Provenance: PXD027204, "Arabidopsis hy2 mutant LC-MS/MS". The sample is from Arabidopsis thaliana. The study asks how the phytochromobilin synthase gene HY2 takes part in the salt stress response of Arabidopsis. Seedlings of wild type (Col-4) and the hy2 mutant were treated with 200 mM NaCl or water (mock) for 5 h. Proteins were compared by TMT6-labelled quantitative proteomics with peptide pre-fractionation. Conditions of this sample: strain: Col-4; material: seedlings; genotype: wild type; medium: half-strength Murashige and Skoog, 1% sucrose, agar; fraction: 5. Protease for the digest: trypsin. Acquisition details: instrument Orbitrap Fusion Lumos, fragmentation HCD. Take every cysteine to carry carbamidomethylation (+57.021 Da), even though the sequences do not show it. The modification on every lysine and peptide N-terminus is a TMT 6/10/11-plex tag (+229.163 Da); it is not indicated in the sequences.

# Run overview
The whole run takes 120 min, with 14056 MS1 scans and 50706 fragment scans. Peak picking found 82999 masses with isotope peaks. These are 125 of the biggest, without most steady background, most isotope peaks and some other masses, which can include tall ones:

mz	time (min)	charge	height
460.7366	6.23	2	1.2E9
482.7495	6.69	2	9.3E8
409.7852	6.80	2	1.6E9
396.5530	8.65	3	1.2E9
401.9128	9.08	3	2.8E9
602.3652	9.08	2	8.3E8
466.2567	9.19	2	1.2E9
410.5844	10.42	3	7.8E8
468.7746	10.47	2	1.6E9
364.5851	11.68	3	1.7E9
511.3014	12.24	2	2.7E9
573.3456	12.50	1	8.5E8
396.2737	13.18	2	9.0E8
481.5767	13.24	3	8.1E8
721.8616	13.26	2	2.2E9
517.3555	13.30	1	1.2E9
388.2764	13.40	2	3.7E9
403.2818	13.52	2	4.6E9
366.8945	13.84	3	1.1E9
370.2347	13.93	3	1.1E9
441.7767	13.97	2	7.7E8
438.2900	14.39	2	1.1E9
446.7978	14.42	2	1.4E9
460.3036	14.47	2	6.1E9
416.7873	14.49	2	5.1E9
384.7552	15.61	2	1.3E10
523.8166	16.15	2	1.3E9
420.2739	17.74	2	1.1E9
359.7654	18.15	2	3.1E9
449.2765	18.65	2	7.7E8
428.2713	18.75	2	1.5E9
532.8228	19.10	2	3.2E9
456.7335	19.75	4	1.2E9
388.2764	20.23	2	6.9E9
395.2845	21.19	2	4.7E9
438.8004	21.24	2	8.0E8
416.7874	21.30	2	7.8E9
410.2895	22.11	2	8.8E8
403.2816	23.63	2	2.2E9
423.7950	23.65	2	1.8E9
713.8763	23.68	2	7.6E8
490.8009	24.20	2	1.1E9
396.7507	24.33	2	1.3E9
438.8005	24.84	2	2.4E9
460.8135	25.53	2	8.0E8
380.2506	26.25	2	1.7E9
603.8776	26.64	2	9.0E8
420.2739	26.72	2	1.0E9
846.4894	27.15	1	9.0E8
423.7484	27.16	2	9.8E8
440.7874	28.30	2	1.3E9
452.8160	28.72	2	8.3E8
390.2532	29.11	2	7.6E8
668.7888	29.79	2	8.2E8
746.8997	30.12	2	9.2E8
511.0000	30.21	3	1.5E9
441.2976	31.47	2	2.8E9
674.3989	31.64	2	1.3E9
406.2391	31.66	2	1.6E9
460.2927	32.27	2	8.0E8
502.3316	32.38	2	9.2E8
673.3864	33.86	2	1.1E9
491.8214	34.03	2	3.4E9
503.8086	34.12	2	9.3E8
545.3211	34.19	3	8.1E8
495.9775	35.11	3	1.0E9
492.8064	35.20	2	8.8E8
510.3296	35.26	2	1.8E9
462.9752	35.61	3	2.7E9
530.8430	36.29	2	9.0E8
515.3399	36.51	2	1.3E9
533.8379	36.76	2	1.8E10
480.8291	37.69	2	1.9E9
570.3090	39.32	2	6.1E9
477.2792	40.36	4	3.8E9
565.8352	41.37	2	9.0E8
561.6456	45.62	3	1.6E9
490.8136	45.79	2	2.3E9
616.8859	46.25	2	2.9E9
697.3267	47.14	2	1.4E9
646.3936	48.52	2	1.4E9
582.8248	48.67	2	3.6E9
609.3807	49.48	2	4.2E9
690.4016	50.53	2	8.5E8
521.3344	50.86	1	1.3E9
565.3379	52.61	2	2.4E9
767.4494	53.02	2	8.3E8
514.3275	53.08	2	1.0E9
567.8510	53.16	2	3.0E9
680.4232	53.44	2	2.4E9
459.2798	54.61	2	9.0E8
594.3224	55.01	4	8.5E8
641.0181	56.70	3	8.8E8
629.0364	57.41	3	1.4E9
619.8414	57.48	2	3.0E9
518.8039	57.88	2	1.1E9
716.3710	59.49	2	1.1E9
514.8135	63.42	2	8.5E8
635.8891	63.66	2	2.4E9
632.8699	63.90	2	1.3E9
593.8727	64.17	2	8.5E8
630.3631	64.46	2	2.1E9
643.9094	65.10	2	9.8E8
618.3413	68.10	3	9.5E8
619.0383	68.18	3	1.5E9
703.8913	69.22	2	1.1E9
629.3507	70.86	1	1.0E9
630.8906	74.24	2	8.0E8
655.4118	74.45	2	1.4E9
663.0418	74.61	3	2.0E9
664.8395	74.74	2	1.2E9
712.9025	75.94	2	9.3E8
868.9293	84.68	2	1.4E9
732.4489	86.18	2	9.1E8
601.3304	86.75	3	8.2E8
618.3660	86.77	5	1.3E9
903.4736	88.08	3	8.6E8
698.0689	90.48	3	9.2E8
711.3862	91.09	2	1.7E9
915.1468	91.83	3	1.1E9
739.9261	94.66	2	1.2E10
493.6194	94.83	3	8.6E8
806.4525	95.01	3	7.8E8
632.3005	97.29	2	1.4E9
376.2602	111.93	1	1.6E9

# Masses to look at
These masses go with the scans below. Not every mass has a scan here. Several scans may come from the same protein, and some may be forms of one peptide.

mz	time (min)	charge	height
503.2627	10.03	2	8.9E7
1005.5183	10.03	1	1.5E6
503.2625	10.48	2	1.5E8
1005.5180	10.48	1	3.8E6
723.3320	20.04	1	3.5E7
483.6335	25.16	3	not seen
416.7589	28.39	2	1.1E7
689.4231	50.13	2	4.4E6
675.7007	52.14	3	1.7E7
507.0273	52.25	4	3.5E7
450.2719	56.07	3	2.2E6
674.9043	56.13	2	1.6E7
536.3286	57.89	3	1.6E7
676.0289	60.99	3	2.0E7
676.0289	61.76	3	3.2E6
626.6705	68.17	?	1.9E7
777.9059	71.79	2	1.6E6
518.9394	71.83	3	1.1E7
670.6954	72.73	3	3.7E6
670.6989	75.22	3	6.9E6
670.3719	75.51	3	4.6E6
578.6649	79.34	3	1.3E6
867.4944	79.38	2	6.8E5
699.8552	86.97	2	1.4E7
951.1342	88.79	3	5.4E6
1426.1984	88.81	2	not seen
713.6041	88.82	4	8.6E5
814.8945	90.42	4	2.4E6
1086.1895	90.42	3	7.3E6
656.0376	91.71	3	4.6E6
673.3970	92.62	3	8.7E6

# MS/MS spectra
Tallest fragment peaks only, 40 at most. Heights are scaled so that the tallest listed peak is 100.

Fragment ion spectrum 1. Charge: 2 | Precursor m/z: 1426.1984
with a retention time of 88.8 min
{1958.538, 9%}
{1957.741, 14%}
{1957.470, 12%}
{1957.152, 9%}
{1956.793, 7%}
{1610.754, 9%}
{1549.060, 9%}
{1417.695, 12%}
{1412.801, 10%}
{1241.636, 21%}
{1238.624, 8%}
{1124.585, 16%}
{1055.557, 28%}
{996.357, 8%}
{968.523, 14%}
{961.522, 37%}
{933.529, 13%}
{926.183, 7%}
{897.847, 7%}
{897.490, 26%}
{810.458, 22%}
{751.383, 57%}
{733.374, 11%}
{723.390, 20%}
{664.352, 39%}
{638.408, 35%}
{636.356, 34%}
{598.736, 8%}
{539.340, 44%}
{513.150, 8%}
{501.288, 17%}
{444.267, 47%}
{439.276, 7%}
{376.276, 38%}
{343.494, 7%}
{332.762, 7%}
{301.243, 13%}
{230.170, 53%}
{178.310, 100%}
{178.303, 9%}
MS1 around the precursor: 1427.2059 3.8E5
Labelled peaks:
376.276 → y1
539.340 → y2
638.408 → y3
810.458 → y5
897.490 → y6
968.523 → y7
1055.557 → y8
1241.636 → y9
444.267 → b2
501.288 → b3
664.352 → b4
751.383 → b5
961.522 → b7
1124.585 → b8
1238.624 → b9
1610.754 → b12
733.374 → b5-H2O
301.243 → a1
636.356 → a4
723.390 → a5
933.529 → a7
1417.695 → p-NH3++
230.170 → tag ion
Putative peptide: VDGYSPIYNENEWSASGDVYK, probability 0.99
Protein: Photosystem II 10 kDa polypeptide, chloroplastic (PSBR, P27202)

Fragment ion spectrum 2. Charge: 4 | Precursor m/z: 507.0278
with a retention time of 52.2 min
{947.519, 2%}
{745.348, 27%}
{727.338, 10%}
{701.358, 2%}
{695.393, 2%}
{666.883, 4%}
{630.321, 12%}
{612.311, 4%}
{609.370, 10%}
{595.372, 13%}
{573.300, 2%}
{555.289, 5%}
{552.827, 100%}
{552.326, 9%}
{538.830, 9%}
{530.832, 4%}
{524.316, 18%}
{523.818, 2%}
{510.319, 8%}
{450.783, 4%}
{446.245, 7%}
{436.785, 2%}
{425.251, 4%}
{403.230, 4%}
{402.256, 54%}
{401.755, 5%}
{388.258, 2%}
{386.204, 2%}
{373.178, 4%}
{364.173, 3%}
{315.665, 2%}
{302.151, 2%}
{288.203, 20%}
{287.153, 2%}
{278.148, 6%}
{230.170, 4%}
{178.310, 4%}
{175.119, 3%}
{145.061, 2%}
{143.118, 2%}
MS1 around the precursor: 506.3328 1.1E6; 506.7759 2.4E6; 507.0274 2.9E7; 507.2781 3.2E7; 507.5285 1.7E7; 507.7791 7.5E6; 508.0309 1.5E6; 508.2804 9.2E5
Labelled peaks:
175.119 → y1
288.203 → y2
403.230 → y3
446.245 → b2
402.256 → b3++
450.783 → b4++
524.316 → b5++
552.827 → b6++
609.370 → b7++
386.204 → y3-NH3
573.300 → y5-CH4SO
630.321 → y6-CH4SO
145.061 → int GS
302.151 → int PFG
230.170 → tag ion
Putative peptide: TDKPFGINGSM[Oxidation]DLR, probability 0.99
Protein: Photosystem II 10 kDa polypeptide, chloroplastic (PSBR, P27202)

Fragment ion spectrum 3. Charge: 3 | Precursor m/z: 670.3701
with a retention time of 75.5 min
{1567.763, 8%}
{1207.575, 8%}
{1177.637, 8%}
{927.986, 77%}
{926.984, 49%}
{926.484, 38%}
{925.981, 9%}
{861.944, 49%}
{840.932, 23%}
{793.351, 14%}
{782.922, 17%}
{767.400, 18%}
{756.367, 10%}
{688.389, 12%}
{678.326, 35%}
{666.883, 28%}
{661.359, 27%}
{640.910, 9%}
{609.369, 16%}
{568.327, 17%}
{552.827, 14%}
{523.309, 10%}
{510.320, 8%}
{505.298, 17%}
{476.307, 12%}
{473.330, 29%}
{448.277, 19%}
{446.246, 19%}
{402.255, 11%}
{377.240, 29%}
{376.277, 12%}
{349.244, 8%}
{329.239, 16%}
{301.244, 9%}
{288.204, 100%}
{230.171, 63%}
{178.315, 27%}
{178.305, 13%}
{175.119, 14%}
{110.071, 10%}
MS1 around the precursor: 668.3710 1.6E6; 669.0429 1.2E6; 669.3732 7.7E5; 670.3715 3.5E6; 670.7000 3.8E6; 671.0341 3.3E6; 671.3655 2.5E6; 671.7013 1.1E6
Against scan 2, this peptide measures about 15.99 Da lighter. The peaks in common include that scan's b2, b3++, b6++, b7++, y1 and y2.
Labelled peaks:
175.119 → y1
288.204 → y2
678.326 → y6
446.246 → b2
402.255 → b3++
552.827 → b6++
609.369 → b7++
230.171 → tag ion
Putative peptide: TDKPFGINGSMDLR, probability 0.99
Protein: Photosystem II 10 kDa polypeptide, chloroplastic (PSBR, P27202)

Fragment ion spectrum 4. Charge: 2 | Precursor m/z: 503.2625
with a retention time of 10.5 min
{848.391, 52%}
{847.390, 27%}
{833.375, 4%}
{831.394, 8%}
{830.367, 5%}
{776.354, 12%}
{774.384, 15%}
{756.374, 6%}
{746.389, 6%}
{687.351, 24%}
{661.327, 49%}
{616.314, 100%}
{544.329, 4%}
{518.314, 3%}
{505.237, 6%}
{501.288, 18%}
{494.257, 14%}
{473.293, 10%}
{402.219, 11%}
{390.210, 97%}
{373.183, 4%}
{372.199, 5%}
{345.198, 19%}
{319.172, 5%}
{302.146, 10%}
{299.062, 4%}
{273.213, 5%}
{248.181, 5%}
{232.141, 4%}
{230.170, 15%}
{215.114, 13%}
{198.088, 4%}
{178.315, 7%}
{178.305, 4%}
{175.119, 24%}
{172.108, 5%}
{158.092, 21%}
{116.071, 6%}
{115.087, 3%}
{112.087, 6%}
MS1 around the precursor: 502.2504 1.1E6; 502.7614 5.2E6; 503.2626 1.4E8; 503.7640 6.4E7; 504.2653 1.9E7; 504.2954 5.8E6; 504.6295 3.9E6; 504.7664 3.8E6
Labelled peaks:
175.119 → y1
232.141 → y2
319.172 → y3
390.210 → y4
505.237 → y5
661.327 → y7
345.198 → b1
402.219 → b2
501.288 → b3
616.314 → b4
687.351 → b5
774.384 → b6
158.092 → y1-NH3
215.114 → y2-NH3
302.146 → y3-NH3
372.199 → y4-H2O
373.183 → y4-NH3
756.374 → b6-H2O
473.293 → a3
746.389 → a6
494.257 → p-H2O++
112.087 → imm R-NH3
230.170 → tag ion
Putative peptide: DGVDASGR, probability 0.99
Protein: Photosystem II 10 kDa polypeptide, chloroplastic (PSBR, P27202)

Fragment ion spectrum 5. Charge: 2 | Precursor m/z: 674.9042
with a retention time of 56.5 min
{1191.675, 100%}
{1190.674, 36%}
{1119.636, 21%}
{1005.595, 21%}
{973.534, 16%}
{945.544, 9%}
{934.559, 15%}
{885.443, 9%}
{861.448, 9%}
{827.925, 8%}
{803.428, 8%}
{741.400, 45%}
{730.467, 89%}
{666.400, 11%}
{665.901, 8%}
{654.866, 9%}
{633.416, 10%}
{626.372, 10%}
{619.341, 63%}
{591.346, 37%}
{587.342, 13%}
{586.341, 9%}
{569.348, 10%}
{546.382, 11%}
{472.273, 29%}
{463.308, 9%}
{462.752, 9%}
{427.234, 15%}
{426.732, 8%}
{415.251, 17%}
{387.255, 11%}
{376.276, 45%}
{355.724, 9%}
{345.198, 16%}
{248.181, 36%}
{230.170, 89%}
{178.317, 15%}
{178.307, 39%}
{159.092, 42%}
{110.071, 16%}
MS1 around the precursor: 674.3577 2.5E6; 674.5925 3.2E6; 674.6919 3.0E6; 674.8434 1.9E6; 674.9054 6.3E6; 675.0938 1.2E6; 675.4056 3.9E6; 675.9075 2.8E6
Labelled peaks:
376.276 → y1
546.382 → y3
633.416 → y4
730.467 → y5
934.559 → y7
1005.595 → y8
415.251 → b3
472.273 → b4
619.341 → b5
803.428 → b7
973.534 → b9
387.255 → a3
591.346 → a5
945.544 → a9
665.901 → p-H2O++
230.170 → tag ion
666.400 → p-H2O++ isotope
Putative peptide: GGAGFPSGLK, probability 0.99
Protein: NADH dehydrogenase [ubiquinone] flavoprotein 1, mitochondrial (At5g08530, Q9FNN5)

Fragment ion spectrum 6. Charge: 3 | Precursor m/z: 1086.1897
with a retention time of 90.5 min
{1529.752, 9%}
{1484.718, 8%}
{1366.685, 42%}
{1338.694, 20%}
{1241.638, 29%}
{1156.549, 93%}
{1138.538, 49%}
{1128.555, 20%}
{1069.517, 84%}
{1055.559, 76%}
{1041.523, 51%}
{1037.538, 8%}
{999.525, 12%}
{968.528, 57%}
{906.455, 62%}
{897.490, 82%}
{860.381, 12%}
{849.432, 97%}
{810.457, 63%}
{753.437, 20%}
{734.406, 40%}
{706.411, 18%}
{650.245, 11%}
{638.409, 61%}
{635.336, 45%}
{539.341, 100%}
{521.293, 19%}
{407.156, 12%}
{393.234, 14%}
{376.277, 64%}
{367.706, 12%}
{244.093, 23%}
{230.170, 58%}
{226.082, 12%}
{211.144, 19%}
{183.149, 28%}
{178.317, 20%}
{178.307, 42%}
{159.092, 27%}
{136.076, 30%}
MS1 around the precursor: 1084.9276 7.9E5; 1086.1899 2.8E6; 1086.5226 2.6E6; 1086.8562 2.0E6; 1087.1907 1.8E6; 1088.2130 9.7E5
Relative to scan 1, the neutral mass is about 405.17 Da heavier. Shared peaks include scan 1's y1, y2, y3, y5, y6, y7, y8 and y9. Shifted by that mass: that scan's b2 to 849.432 (b6 here), b3 to 906.455 (b7 here), b4 to 1069.517 (b8 here), b5 to 1156.549 (b9 here), b7 to 1366.685 (b11 here).
Labelled peaks:
376.277 → y1
539.341 → y2
638.409 → y3
753.437 → y4
810.457 → y5
897.490 → y6
968.528 → y7
1055.559 → y8
1241.638 → y9
1484.718 → y11
393.234 → b1
521.293 → b3
635.336 → b4
734.406 → b5
849.432 → b6
906.455 → b7
1069.517 → b8
1156.549 → b9
1366.685 → b11
1529.752 → b12
1138.538 → b9-H2O
706.411 → a5
1041.523 → a8
1128.555 → a9
1338.694 → a11
183.149 → int PI-CO
211.144 → int PI
226.082 → int NE-H2O
244.093 → int NE
407.156 → int YNE
136.076 → imm Y
159.092 → imm W
230.170 → tag ion
Putative peptide: YGANVDGYSPIYNENEWSASGDVYK, probability 0.99
Protein: Photosystem II 10 kDa polypeptide, chloroplastic (PSBR, P27202)

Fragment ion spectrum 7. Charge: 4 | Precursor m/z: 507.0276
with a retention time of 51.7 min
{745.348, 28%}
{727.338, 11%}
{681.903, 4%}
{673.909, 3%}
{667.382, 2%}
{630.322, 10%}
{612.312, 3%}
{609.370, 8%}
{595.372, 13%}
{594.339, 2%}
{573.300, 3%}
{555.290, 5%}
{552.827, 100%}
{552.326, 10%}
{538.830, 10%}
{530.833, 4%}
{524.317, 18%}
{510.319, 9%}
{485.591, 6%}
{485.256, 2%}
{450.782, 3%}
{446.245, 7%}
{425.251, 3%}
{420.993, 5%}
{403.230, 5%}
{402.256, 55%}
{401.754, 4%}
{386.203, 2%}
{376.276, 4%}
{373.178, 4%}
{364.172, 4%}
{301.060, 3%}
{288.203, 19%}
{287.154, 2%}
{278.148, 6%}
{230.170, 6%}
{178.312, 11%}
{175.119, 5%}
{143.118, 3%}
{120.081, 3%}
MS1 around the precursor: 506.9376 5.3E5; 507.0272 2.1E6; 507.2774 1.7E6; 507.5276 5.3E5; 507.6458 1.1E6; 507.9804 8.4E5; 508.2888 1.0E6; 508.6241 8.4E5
The same precursor as scan 2. The peaks in common include scan 2's b3++, b4++, b5++, b6++, b7++, y1, y2 and y3.
Labelled peaks:
175.119 → y1
288.203 → y2
403.230 → y3
446.245 → b2
402.256 → b3++
450.782 → b4++
524.317 → b5++
552.827 → b6++
609.370 → b7++
386.203 → y3-NH3
573.300 → y5-CH4SO
630.322 → y6-CH4SO
120.081 → imm F
230.170 → tag ion
Putative peptide: TDKPFGINGSM[Oxidation]DLR, probability 0.99
Protein: Photosystem II 10 kDa polypeptide, chloroplastic (PSBR, P27202)

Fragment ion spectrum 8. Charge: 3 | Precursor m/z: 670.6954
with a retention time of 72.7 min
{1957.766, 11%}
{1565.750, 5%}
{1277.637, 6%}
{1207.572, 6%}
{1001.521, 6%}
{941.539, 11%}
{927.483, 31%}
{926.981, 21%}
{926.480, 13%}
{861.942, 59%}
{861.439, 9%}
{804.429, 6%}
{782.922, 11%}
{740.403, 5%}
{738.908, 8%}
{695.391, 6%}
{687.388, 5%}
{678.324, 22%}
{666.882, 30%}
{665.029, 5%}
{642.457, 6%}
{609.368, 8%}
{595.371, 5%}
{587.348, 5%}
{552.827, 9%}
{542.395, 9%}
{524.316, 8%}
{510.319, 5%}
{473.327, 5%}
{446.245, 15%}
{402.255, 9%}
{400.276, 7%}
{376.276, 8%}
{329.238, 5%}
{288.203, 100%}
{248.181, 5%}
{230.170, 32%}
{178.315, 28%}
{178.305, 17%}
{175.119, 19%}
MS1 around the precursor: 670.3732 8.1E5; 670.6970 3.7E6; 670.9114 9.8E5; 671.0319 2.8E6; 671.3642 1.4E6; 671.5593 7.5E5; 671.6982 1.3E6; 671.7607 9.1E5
Relative to scan 3, the neutral mass is about 0.98 Da heavier. The peaks in common include that scan's b2, b3++, b6++, b7++, y1, y2 and y6.
Labelled peaks:
175.119 → y1
288.203 → y2
678.324 → y6
1207.572 → y11
782.922 → y12++
446.245 → b2
402.255 → b3++
524.316 → b5++
552.827 → b6++
609.368 → b7++
666.882 → b8++
695.391 → b9++
738.908 → b10++
804.429 → b11++
861.942 → b12++
230.170 → tag ion
Putative peptide: TDKPFGIN[Deamidated]GSMDLR, probability 0.99
Protein: Photosystem II 10 kDa polypeptide, chloroplastic (PSBR, P27202)

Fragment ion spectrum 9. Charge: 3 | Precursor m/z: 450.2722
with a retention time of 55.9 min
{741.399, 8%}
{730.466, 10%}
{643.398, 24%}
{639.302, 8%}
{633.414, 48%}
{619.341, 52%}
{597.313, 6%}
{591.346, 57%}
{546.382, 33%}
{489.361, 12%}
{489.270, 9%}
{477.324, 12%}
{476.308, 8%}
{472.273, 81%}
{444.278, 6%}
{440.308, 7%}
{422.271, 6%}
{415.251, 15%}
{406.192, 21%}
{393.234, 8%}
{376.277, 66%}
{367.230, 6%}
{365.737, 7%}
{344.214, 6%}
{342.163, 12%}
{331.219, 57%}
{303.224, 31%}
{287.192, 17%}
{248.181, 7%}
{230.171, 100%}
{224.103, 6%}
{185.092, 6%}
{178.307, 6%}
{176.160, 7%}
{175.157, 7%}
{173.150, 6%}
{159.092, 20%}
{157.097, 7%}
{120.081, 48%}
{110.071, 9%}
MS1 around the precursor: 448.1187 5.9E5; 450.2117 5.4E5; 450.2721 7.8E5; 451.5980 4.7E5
The same neutral mass as scan 5, in a different charge state. Shared peaks include that scan's b3, b4, b5, y1, y3, y4 and y5.
Labelled peaks:
376.277 → y1
489.361 → y2
546.382 → y3
633.414 → y4
730.466 → y5
365.737 → y5++
287.192 → b1
344.214 → b2
415.251 → b3
472.273 → b4
619.341 → b5
444.278 → a4
591.346 → a5
157.097 → int PS-CO
185.092 → int PS
120.081 → imm F
230.171 → tag ion
Putative peptide: GGAGFPSGLK, probability 0.99
Protein: NADH dehydrogenase [ubiquinone] flavoprotein 1, mitochondrial (At5g08530, Q9FNN5)

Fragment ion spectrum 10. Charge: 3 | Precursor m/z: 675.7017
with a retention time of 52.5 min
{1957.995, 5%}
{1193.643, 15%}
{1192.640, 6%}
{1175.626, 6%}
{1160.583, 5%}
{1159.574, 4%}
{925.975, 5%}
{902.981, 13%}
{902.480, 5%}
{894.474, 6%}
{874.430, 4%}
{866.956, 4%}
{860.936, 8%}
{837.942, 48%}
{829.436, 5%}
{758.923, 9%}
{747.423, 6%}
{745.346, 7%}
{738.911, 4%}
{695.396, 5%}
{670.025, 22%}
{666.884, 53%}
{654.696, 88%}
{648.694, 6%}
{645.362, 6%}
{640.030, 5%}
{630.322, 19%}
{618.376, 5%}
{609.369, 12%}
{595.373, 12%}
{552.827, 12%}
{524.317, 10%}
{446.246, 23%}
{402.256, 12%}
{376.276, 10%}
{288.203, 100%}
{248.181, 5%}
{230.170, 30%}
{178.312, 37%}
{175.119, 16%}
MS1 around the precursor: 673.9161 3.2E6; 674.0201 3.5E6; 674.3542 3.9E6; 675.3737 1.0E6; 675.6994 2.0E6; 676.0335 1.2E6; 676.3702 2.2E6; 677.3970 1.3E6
The same neutral mass as scan 2, at another charge and at about the same time. Shared peaks include that scan's b2, b3++, b5++, b6++, b7++, y1 and y2.
Labelled peaks:
175.119 → y1
288.203 → y2
446.246 → b2
402.256 → b3++
524.317 → b5++
552.827 → b6++
609.369 → b7++
630.322 → y6-CH4SO
860.936 → b12-NH3++
670.025 → p-NH3+++
230.170 → tag ion
Putative peptide: TDKPFGINGSM[Oxidation]DLR, probability 0.99
Protein: Photosystem II 10 kDa polypeptide, chloroplastic (PSBR, P27202)

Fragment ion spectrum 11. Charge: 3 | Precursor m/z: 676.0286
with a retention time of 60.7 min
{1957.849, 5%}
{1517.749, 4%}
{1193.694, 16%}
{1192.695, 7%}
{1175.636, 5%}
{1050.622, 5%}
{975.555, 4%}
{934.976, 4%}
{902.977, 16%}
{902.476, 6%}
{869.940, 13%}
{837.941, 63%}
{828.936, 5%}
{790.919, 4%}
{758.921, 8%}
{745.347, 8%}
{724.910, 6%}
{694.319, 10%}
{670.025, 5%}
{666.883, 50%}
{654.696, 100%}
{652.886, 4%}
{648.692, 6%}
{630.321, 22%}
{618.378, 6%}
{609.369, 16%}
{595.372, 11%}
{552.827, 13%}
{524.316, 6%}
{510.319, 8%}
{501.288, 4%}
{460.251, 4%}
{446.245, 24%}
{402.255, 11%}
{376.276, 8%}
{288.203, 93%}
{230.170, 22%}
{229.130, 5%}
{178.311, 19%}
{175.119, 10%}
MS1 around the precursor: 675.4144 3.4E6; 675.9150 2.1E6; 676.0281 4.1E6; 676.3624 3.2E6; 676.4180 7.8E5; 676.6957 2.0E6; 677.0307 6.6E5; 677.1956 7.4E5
Against scan 10, the neutral mass is about 0.98 Da heavier. Shared peaks include scan 10's b2, b3++, b5++, b6++, b7++, y1 and y2.
Labelled peaks:
175.119 → y1
288.203 → y2
694.319 → y6
790.919 → y12++
446.245 → b2
402.255 → b3++
524.316 → b5++
552.827 → b6++
609.369 → b7++
666.883 → b8++
869.940 → b12++
630.321 → y6-CH4SO
745.347 → y7-CH4SO
758.921 → y12-CH4SO++
654.696 → p-CH4SO+++
670.025 → p-H2O+++
230.170 → tag ion
Putative peptide: TDKPFGIN[Deamidated]GSM[Oxidation]DLR, probability 0.99
Protein: Photosystem II 10 kDa polypeptide, chloroplastic (PSBR, P27202)

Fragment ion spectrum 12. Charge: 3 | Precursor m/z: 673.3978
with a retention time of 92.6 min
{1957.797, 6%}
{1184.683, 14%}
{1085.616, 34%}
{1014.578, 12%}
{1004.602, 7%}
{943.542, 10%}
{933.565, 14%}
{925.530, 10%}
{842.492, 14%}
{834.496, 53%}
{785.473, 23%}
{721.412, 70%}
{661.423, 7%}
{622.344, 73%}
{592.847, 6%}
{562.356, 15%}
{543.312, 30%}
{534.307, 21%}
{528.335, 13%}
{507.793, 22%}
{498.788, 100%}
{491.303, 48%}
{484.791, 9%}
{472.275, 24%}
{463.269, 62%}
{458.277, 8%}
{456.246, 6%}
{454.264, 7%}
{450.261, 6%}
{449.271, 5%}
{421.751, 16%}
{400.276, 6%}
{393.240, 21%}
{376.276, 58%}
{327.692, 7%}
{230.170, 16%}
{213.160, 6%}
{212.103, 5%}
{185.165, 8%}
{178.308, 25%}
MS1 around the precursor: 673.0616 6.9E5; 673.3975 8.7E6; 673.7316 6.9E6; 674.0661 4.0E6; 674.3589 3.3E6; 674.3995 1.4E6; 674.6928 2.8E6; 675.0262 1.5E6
Labelled peaks:
376.276 → y1
491.303 → y2
622.344 → y3
721.412 → y4
834.496 → y5
933.565 → y6
1004.602 → y7
400.276 → b2
528.335 → b3
785.473 → b6
842.492 → b7
943.542 → b8
1014.578 → b9
1085.616 → b10
1184.683 → b11
458.277 → y6-H2O++
925.530 → b8-H2O
185.165 → int VI-CO
213.160 → int VI
230.170 → tag ion
Putative peptide: AVQSGLGTAAVIVMDK, probability 0.99
Protein: NADH dehydrogenase [ubiquinone] flavoprotein 1, mitochondrial (At5g08530, Q9FNN5)

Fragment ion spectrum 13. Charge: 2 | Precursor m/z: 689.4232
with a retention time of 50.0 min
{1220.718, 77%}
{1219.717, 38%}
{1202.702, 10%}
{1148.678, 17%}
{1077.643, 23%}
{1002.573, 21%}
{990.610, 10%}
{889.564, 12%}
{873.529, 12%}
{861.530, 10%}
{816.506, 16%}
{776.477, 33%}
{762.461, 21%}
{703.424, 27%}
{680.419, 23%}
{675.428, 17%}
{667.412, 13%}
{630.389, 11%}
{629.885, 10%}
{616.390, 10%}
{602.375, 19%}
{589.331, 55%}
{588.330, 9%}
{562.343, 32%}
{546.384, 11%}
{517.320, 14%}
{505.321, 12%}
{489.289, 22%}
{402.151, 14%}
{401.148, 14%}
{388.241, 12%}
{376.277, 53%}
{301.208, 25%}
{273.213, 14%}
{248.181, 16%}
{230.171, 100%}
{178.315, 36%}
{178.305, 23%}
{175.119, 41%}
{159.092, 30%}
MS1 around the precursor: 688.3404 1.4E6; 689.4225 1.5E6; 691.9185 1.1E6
Labelled peaks:
376.277 → y1
505.321 → y2
762.461 → y5
861.530 → y6
517.320 → b3
616.390 → b4
873.529 → b7
1002.573 → b8
680.419 → p-H2O++
230.171 → tag ion
Putative peptide: SSLVGTVEK, probability 0.99
Protein: ABC transporter G family member 24 (ABCG24, Q9MAG3)

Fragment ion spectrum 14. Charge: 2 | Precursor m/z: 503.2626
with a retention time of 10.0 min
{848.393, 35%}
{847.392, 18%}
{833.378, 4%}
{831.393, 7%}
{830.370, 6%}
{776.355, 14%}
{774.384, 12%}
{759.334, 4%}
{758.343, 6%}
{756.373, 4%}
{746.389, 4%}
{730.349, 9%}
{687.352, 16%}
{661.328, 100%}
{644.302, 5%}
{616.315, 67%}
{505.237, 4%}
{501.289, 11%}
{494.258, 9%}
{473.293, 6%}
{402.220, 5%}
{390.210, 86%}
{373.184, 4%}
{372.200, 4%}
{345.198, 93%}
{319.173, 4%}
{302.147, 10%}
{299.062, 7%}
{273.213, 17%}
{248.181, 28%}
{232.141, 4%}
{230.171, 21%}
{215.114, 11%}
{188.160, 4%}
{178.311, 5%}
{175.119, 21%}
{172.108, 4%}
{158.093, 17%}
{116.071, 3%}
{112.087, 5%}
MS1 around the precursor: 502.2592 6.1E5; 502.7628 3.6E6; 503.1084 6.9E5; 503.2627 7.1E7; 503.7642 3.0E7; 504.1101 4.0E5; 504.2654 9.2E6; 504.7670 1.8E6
The same precursor as scan 4. Shared peaks include scan 4's b5, b6, y1, y2, y3, y4, y5 and y7.
Labelled peaks:
175.119 → y1
232.141 → y2
319.173 → y3
390.210 → y4
505.237 → y5
661.328 → y7
345.198 → b1
402.220 → b2
501.289 → b3
616.315 → b4
687.352 → b5
774.384 → b6
158.093 → y1-NH3
215.114 → y2-NH3
302.147 → y3-NH3
372.200 → y4-H2O
373.184 → y4-NH3
644.302 → y7-NH3
756.373 → b6-H2O
473.293 → a3
746.389 → a6
494.258 → p-H2O++
112.087 → imm R-NH3
230.171 → tag ion
Putative peptide: DGVDASGR, probability 0.99
Protein: Photosystem II 10 kDa polypeptide, chloroplastic (PSBR, P27202)

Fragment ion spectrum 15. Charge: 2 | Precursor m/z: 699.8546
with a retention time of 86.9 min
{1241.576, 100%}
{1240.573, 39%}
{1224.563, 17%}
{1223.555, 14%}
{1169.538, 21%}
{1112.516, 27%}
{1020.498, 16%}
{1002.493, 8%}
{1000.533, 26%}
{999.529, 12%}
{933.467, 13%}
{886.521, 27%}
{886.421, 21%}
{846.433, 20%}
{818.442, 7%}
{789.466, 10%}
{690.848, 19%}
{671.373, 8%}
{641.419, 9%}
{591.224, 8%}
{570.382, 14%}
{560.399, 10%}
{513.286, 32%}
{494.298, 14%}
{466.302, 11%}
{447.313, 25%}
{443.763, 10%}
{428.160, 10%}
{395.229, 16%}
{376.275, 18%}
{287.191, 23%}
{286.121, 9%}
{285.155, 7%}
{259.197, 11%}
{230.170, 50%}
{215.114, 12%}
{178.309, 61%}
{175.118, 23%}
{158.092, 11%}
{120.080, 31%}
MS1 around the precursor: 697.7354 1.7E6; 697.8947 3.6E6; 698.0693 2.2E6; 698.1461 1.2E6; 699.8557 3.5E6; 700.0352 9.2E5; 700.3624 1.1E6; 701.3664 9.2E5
Labelled peaks:
175.118 → y1
886.421 → y7
1112.516 → y9
287.191 → b1
513.286 → b3
846.433 → b5
933.467 → b6
1020.498 → b7
158.092 → y1-NH3
215.114 → y2-NH3
1002.493 → b7-H2O
259.197 → a1
818.442 → a5
690.848 → p-H2O++
120.080 → imm F
230.170 → tag ion
Putative peptide: GPEWFSSFGR, probability 0.99
Protein: NADH dehydrogenase [ubiquinone] flavoprotein 1, mitochondrial (At5g08530, Q9FNN5)

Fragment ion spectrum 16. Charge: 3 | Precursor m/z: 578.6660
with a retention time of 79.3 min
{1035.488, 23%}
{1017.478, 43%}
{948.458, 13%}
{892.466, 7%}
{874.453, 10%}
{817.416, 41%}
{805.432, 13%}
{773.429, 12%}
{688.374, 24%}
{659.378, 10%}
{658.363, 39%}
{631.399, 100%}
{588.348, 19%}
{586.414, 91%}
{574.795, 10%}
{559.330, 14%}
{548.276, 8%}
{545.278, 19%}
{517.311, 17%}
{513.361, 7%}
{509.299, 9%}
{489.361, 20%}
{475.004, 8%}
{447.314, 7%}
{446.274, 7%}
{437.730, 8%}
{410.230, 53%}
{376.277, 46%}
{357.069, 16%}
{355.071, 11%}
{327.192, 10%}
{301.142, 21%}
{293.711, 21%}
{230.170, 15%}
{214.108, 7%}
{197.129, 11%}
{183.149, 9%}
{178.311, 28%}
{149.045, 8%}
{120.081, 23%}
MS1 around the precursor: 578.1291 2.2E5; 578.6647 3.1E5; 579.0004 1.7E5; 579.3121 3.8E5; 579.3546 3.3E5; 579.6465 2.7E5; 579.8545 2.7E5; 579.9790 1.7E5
Labelled peaks:
376.277 → y1
489.361 → y2
586.414 → y3
293.711 → y3++
559.330 → b3
688.374 → b4
817.416 → b5
948.458 → b6
1035.488 → b7
1017.478 → b7-H2O
230.170 → tag ion
Putative peptide: TVEEEMSIPLK, probability 0.99
Protein: NADH dehydrogenase [ubiquinone] flavoprotein 1, mitochondrial (At5g08530, Q9FNN5)

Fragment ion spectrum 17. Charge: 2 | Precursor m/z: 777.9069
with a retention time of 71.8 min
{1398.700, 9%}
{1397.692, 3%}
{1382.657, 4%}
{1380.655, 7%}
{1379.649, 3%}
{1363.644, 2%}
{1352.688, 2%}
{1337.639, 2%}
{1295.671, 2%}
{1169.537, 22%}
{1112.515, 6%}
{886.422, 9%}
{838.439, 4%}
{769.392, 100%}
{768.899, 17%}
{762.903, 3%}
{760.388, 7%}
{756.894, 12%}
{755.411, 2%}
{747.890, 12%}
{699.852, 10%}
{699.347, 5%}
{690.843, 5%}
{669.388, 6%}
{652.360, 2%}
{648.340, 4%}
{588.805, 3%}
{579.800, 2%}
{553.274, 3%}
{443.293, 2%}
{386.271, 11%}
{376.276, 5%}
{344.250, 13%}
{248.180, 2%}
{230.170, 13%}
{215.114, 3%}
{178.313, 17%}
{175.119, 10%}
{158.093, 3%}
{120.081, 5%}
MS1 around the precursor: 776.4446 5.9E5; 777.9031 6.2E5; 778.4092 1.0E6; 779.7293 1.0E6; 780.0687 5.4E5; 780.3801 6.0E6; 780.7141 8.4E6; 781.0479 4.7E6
Against scan 15, this peptide measures about 156.10 Da heavier. Recurring here: that scan's y1, y7 and y9. Shifted by that mass: scan 15's b1 to 443.293 (b2 here), b3 to 669.388 (b4 here).
Labelled peaks:
175.119 → y1
553.274 → y5
886.422 → y7
1112.515 → y9
1169.537 → y10
386.271 → b1
443.293 → b2
669.388 → b4
588.805 → b8++
690.843 → b10++
158.093 → y1-NH3
215.114 → y2-NH3
652.360 → b4-NH3
838.439 → b5-NH3
579.800 → b8-H2O++
768.899 → p-H2O++
769.392 → p-NH3++
120.081 → imm F
230.170 → tag ion
Putative peptide: RGPEWFSSFGR, probability 0.99
Protein: NADH dehydrogenase [ubiquinone] flavoprotein 1, mitochondrial (At5g08530, Q9FNN5)

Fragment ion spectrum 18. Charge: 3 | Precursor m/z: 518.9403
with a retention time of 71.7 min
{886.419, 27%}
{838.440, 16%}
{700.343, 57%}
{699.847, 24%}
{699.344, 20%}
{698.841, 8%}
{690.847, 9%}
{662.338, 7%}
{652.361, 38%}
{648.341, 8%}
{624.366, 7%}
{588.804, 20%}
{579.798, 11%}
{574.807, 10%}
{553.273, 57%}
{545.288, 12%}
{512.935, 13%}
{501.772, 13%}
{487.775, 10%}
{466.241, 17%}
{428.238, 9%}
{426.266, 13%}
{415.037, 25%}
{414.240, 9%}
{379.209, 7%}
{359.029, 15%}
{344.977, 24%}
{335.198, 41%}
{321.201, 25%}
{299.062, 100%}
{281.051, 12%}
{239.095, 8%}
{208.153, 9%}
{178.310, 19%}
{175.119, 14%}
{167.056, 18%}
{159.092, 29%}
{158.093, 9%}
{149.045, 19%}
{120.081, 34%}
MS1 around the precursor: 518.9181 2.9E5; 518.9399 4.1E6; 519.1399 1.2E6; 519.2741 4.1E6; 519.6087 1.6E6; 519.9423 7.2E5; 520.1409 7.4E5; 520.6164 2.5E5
The same neutral mass as scan 17, at another charge and at about the same time. Recurring here: scan 17's b8++, b10++, y1, y5 and y7.
Labelled peaks:
175.119 → y1
379.209 → y3
466.241 → y4
553.273 → y5
700.343 → y6
886.419 → y7
335.198 → b4++
428.238 → b5++
501.772 → b6++
545.288 → b7++
588.804 → b8++
662.338 → b9++
690.847 → b10++
158.093 → y1-NH3
426.266 → b2-NH3
652.361 → b4-NH3
838.440 → b5-NH3
579.798 → b8-H2O++
512.935 → p-H2O+++
120.081 → imm F
159.092 → imm W
Putative peptide: RGPEWFSSFGR, probability 0.99
Protein: NADH dehydrogenase [ubiquinone] flavoprotein 1, mitochondrial (At5g08530, Q9FNN5)

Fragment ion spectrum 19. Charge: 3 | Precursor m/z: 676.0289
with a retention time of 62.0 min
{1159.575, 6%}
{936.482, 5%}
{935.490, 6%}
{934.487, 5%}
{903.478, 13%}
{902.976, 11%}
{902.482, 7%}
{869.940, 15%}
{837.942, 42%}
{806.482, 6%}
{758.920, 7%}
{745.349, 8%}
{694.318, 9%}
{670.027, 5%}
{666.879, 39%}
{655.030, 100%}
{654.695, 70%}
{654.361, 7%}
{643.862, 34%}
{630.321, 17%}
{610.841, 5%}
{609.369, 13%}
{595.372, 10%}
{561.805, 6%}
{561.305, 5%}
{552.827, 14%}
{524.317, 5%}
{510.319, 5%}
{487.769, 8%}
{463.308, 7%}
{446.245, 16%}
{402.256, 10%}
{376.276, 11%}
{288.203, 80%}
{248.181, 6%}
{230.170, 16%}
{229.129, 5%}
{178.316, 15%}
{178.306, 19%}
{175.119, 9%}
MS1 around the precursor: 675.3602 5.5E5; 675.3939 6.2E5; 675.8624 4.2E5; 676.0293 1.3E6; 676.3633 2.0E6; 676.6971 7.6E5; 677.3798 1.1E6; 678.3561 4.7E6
The same precursor as scan 11. Shared peaks include that scan's b5++, b6++, b7++, b8++, b12++, y1, y2 and y6.
Labelled peaks:
175.119 → y1
288.203 → y2
694.318 → y6
446.245 → b2
402.256 → b3++
524.317 → b5++
552.827 → b6++
609.369 → b7++
666.879 → b8++
869.940 → b12++
630.321 → y6-CH4SO
745.349 → y7-CH4SO
1159.575 → y11-CH4SO
654.695 → p-CH4SO+++
670.027 → p-H2O+++
230.170 → tag ion
655.030 → p-CH4SO+++ isotope
Putative peptide: TDKPFGIN[Deamidated]GSM[Oxidation]DLR, probability 0.99
Protein: Photosystem II 10 kDa polypeptide, chloroplastic (PSBR, P27202)

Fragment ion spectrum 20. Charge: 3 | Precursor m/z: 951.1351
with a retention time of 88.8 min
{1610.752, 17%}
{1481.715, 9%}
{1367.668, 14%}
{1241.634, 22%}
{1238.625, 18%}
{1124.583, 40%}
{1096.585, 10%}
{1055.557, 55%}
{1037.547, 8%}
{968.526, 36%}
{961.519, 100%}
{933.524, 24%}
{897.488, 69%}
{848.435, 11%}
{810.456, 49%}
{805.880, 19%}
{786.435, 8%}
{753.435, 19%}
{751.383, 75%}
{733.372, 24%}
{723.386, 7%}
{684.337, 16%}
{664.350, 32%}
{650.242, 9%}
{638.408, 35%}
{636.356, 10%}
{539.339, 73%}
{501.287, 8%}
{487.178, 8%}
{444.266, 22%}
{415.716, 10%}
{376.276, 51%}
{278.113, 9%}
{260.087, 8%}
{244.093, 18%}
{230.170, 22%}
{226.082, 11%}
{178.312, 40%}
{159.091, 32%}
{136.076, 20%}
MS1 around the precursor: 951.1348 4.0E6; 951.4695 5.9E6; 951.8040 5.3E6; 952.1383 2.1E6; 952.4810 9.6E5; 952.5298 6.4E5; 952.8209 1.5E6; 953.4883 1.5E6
Same neutral mass as scan 1, at another charge and at about the same time. The peaks in common include scan 1's y1, y2, y3, y5, y6, y7, y8 and y9.
Labelled peaks:
376.276 → y1
539.339 → y2
638.408 → y3
753.435 → y4
810.456 → y5
897.488 → y6
968.526 → y7
1055.557 → y8
1241.634 → y9
444.266 → b2
501.287 → b3
664.350 → b4
751.383 → b5
848.435 → b6
961.519 → b7
1124.583 → b8
1238.625 → b9
1367.668 → b10
1481.715 → b11
1610.752 → b12
1037.547 → y8-H2O
733.372 → b5-H2O
636.356 → a4
723.386 → a5
933.524 → a7
1096.585 → a8
226.082 → int NE-H2O
244.093 → int NE
260.087 → int SGD
278.113 → int YN
487.178 → int NENE
136.076 → imm Y
159.091 → imm W
230.170 → tag ion
Putative peptide: VDGYSPIYNENEWSASGDVYK, probability 0.99
Protein: Photosystem II 10 kDa polypeptide, chloroplastic (PSBR, P27202)

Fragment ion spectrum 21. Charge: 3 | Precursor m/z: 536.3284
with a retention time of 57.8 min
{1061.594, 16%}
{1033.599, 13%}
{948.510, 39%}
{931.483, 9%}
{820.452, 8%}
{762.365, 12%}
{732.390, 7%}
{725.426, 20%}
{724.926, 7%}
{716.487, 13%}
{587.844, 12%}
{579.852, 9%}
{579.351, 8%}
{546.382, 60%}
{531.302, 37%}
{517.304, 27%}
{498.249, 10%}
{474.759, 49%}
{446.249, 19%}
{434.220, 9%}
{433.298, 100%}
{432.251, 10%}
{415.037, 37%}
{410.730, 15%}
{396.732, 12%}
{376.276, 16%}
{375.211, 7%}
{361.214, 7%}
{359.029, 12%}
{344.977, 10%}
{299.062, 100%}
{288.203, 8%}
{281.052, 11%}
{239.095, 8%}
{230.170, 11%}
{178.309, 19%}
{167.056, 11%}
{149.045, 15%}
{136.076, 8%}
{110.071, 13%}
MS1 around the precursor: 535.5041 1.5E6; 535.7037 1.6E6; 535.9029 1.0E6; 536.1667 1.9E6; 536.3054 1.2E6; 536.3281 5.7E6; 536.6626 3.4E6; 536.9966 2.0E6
Labelled peaks:
376.276 → y1
433.298 → y2
546.382 → y3
716.487 → y5
375.211 → b4++
820.452 → b5
410.730 → b5++
446.249 → b6++
948.510 → b7
474.759 → b7++
1061.594 → b8
531.302 → b8++
587.844 → b9++
732.390 → b4-NH3
931.483 → b7-NH3
1033.599 → a8
136.076 → imm Y
230.170 → tag ion
Putative peptide: REAYAAGLLGK, probability 0.99
Protein: NADH dehydrogenase [ubiquinone] flavoprotein 1, mitochondrial (At5g08530, Q9FNN5)

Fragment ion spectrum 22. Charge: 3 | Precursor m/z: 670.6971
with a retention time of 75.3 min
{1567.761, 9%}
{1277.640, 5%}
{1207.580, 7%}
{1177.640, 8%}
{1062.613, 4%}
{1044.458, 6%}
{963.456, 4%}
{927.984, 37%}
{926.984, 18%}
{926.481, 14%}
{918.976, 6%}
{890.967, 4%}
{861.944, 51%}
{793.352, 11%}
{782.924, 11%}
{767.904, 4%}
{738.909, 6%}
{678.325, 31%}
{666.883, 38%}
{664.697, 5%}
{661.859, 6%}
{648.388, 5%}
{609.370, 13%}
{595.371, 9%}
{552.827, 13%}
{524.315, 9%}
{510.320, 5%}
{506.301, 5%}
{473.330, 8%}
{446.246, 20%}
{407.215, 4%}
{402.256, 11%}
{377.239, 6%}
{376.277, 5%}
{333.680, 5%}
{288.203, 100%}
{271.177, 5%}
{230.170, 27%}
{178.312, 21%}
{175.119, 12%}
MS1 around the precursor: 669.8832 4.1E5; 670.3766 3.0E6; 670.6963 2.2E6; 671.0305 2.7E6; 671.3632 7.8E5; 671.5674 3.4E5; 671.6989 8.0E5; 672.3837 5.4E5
Same precursor as scan 8, but 3 min later. The peaks in common include scan 8's b8++, b10++, b12++, y1, y2, y6, y11 and y12++.
Labelled peaks:
175.119 → y1
288.203 → y2
678.325 → y6
793.352 → y7
963.456 → y9
1207.580 → y11
782.924 → y12++
446.246 → b2
402.256 → b3++
524.315 → b5++
552.827 → b6++
609.370 → b7++
666.883 → b8++
738.909 → b10++
861.944 → b12++
271.177 → y2-NH3
664.697 → p-H2O+++
230.170 → tag ion
Putative peptide: TDKPFGIN[Deamidated]GSMDLR, probability 0.99
Protein: Photosystem II 10 kDa polypeptide, chloroplastic (PSBR, P27202)

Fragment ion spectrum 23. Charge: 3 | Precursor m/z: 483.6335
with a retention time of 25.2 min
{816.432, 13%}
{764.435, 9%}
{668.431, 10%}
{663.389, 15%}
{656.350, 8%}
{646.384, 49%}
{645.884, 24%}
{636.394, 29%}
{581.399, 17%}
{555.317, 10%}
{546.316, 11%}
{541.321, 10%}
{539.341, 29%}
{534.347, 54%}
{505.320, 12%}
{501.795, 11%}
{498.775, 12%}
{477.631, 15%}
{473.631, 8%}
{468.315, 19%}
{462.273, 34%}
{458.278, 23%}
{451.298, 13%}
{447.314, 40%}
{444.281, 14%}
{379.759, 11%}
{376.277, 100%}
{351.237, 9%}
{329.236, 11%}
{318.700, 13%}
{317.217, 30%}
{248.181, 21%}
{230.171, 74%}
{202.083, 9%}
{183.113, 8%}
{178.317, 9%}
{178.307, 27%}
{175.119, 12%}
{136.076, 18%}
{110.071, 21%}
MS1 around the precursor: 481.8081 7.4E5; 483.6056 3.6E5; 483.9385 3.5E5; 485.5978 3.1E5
Labelled peaks:
376.277 → y1
447.314 → y2
534.347 → y3
663.389 → y4
764.435 → y5
458.278 → b6++
501.795 → b7++
468.315 → b2-NH3
581.399 → b3-NH3
668.431 → b4-NH3
477.631 → p-H2O+++
230.171 → tag ion
Putative peptide: RVLSTESAK, probability 0.98
Protein: Protein DETOXIFICATION 35 (DTX35, F4JTB3)

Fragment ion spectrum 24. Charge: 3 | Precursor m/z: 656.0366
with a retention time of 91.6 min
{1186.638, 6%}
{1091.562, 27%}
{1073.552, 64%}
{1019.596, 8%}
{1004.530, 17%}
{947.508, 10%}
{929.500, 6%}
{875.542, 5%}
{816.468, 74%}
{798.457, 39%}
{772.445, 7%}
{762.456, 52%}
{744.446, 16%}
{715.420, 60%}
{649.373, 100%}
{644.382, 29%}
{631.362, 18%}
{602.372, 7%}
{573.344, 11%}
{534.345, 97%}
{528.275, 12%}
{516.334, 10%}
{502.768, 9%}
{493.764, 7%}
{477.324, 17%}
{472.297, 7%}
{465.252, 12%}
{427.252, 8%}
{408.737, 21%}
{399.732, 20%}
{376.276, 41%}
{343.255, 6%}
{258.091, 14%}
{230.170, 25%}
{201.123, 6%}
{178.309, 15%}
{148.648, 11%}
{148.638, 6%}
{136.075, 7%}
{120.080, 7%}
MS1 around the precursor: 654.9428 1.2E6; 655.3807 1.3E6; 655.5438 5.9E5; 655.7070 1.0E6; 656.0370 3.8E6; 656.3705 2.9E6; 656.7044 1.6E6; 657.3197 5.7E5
Labelled peaks:
376.276 → y1
477.324 → y2
534.345 → y3
649.373 → y4
762.456 → y5
875.542 → y6
1019.596 → y8
343.255 → b1
472.297 → b2
573.344 → b3
644.382 → b4
715.420 → b5
816.468 → b6
947.508 → b7
1004.530 → b8
1091.562 → b9
516.334 → y3-H2O
631.362 → y4-H2O
744.446 → y5-H2O
798.457 → b6-H2O
929.500 → b7-H2O
1073.552 → b9-H2O
1186.638 → b10-H2O
201.123 → int SL
230.170 → tag ion
Putative peptide: LETAATMGSLLDGTK, probability 0.99
Protein: PB1 domain-containing protein (At3g18230, A0A654F9N1)

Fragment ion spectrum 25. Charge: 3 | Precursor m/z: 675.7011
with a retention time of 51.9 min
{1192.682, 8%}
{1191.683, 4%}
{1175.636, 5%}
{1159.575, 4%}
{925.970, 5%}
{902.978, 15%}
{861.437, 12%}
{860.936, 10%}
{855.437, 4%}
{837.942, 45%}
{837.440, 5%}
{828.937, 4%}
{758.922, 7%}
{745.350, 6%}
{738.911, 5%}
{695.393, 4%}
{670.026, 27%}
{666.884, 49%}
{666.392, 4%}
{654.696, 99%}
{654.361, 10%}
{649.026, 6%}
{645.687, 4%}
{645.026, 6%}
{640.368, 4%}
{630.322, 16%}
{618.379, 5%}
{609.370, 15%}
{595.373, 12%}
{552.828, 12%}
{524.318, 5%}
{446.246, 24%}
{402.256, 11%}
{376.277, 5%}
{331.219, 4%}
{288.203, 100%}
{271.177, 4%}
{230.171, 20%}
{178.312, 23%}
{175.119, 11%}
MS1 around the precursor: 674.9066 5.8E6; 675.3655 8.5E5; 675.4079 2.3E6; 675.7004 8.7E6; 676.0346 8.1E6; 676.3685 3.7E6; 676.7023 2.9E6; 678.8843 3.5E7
Same neutral mass as scan 7, in a different charge state and at about the same time. The peaks in common include that scan's b2, b3++, b5++, b6++, b7++, y1 and y2.
Labelled peaks:
175.119 → y1
288.203 → y2
331.219 → b1
446.246 → b2
402.256 → b3++
524.318 → b5++
552.828 → b6++
609.370 → b7++
666.392 → b8++
271.177 → y2-NH3
630.322 → y6-CH4SO
860.936 → b12-NH3++
670.026 → p-NH3+++
230.171 → tag ion
861.437 → b12-NH3++ isotope
Putative peptide: TDKPFGINGSM[Oxidation]DLR, probability 0.99
Protein: Photosystem II 10 kDa polypeptide, chloroplastic (PSBR, P27202)

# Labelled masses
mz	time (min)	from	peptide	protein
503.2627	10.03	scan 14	DGVDASGR	PSBR
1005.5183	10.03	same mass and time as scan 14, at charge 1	DGVDASGR	PSBR
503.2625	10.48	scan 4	DGVDASGR	PSBR
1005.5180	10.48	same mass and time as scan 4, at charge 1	DGVDASGR	PSBR
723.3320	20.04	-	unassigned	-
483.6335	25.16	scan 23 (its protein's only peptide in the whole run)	RVLSTESAK	DTX35 (rests on one peptide)
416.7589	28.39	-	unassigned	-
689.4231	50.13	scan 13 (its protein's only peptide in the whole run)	SSLVGTVEK	ABCG24 (rests on one peptide)
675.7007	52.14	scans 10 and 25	TDKPFGINGSM[Oxidation]DLR	PSBR
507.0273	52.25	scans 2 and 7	TDKPFGINGSM[Oxidation]DLR	PSBR
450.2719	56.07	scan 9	GGAGFPSGLK	At5g08530
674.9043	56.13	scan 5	GGAGFPSGLK	At5g08530
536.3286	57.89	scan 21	REAYAAGLLGK	At5g08530
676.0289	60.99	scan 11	TDKPFGIN[Deamidated]GSM[Oxidation]DLR	PSBR
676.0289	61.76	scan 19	TDKPFGIN[Deamidated]GSM[Oxidation]DLR	PSBR
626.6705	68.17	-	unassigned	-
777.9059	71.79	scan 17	RGPEWFSSFGR	At5g08530
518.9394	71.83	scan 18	RGPEWFSSFGR	At5g08530
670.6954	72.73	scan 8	TDKPFGIN[Deamidated]GSMDLR	PSBR
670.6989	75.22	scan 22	TDKPFGIN[Deamidated]GSMDLR	PSBR
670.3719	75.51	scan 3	TDKPFGINGSMDLR	PSBR
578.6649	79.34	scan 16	TVEEEMSIPLK	At5g08530
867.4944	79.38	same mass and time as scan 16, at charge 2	TVEEEMSIPLK	At5g08530
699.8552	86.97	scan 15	GPEWFSSFGR	At5g08530
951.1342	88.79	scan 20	VDGYSPIYNENEWSASGDVYK	PSBR
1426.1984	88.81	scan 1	VDGYSPIYNENEWSASGDVYK	PSBR
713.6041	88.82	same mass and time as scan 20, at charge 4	VDGYSPIYNENEWSASGDVYK	PSBR
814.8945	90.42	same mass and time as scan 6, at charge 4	YGANVDGYSPIYNENEWSASGDVYK	PSBR
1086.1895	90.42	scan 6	YGANVDGYSPIYNENEWSASGDVYK	PSBR
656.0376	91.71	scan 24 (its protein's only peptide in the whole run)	LETAATMGSLLDGTK	PB1 domain-containing protein (A0A654F9N1) (rests on one peptide)
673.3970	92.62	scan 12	AVQSGLGTAAVIVMDK	At5g08530

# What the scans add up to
- Scans 1, 2, 3, 4, 6, 7, 8, 10, 11, 14, 19, 20, 22 and 25: 4 peptides of Photosystem II 10 kDa polypeptide, chloroplastic (PSBR, P27202). These scans cover residues 49-70 and 84-108 of its 140 residues.
- Scans 5, 9, 12, 15, 16, 17, 18 and 21: 6 peptides of NADH dehydrogenase [ubiquinone] flavoprotein 1, mitochondrial (At5g08530, Q9FNN5). These scans cover residues 112-121, 197-207, 280-290, 310-320 and 367-382 of its 486 residues.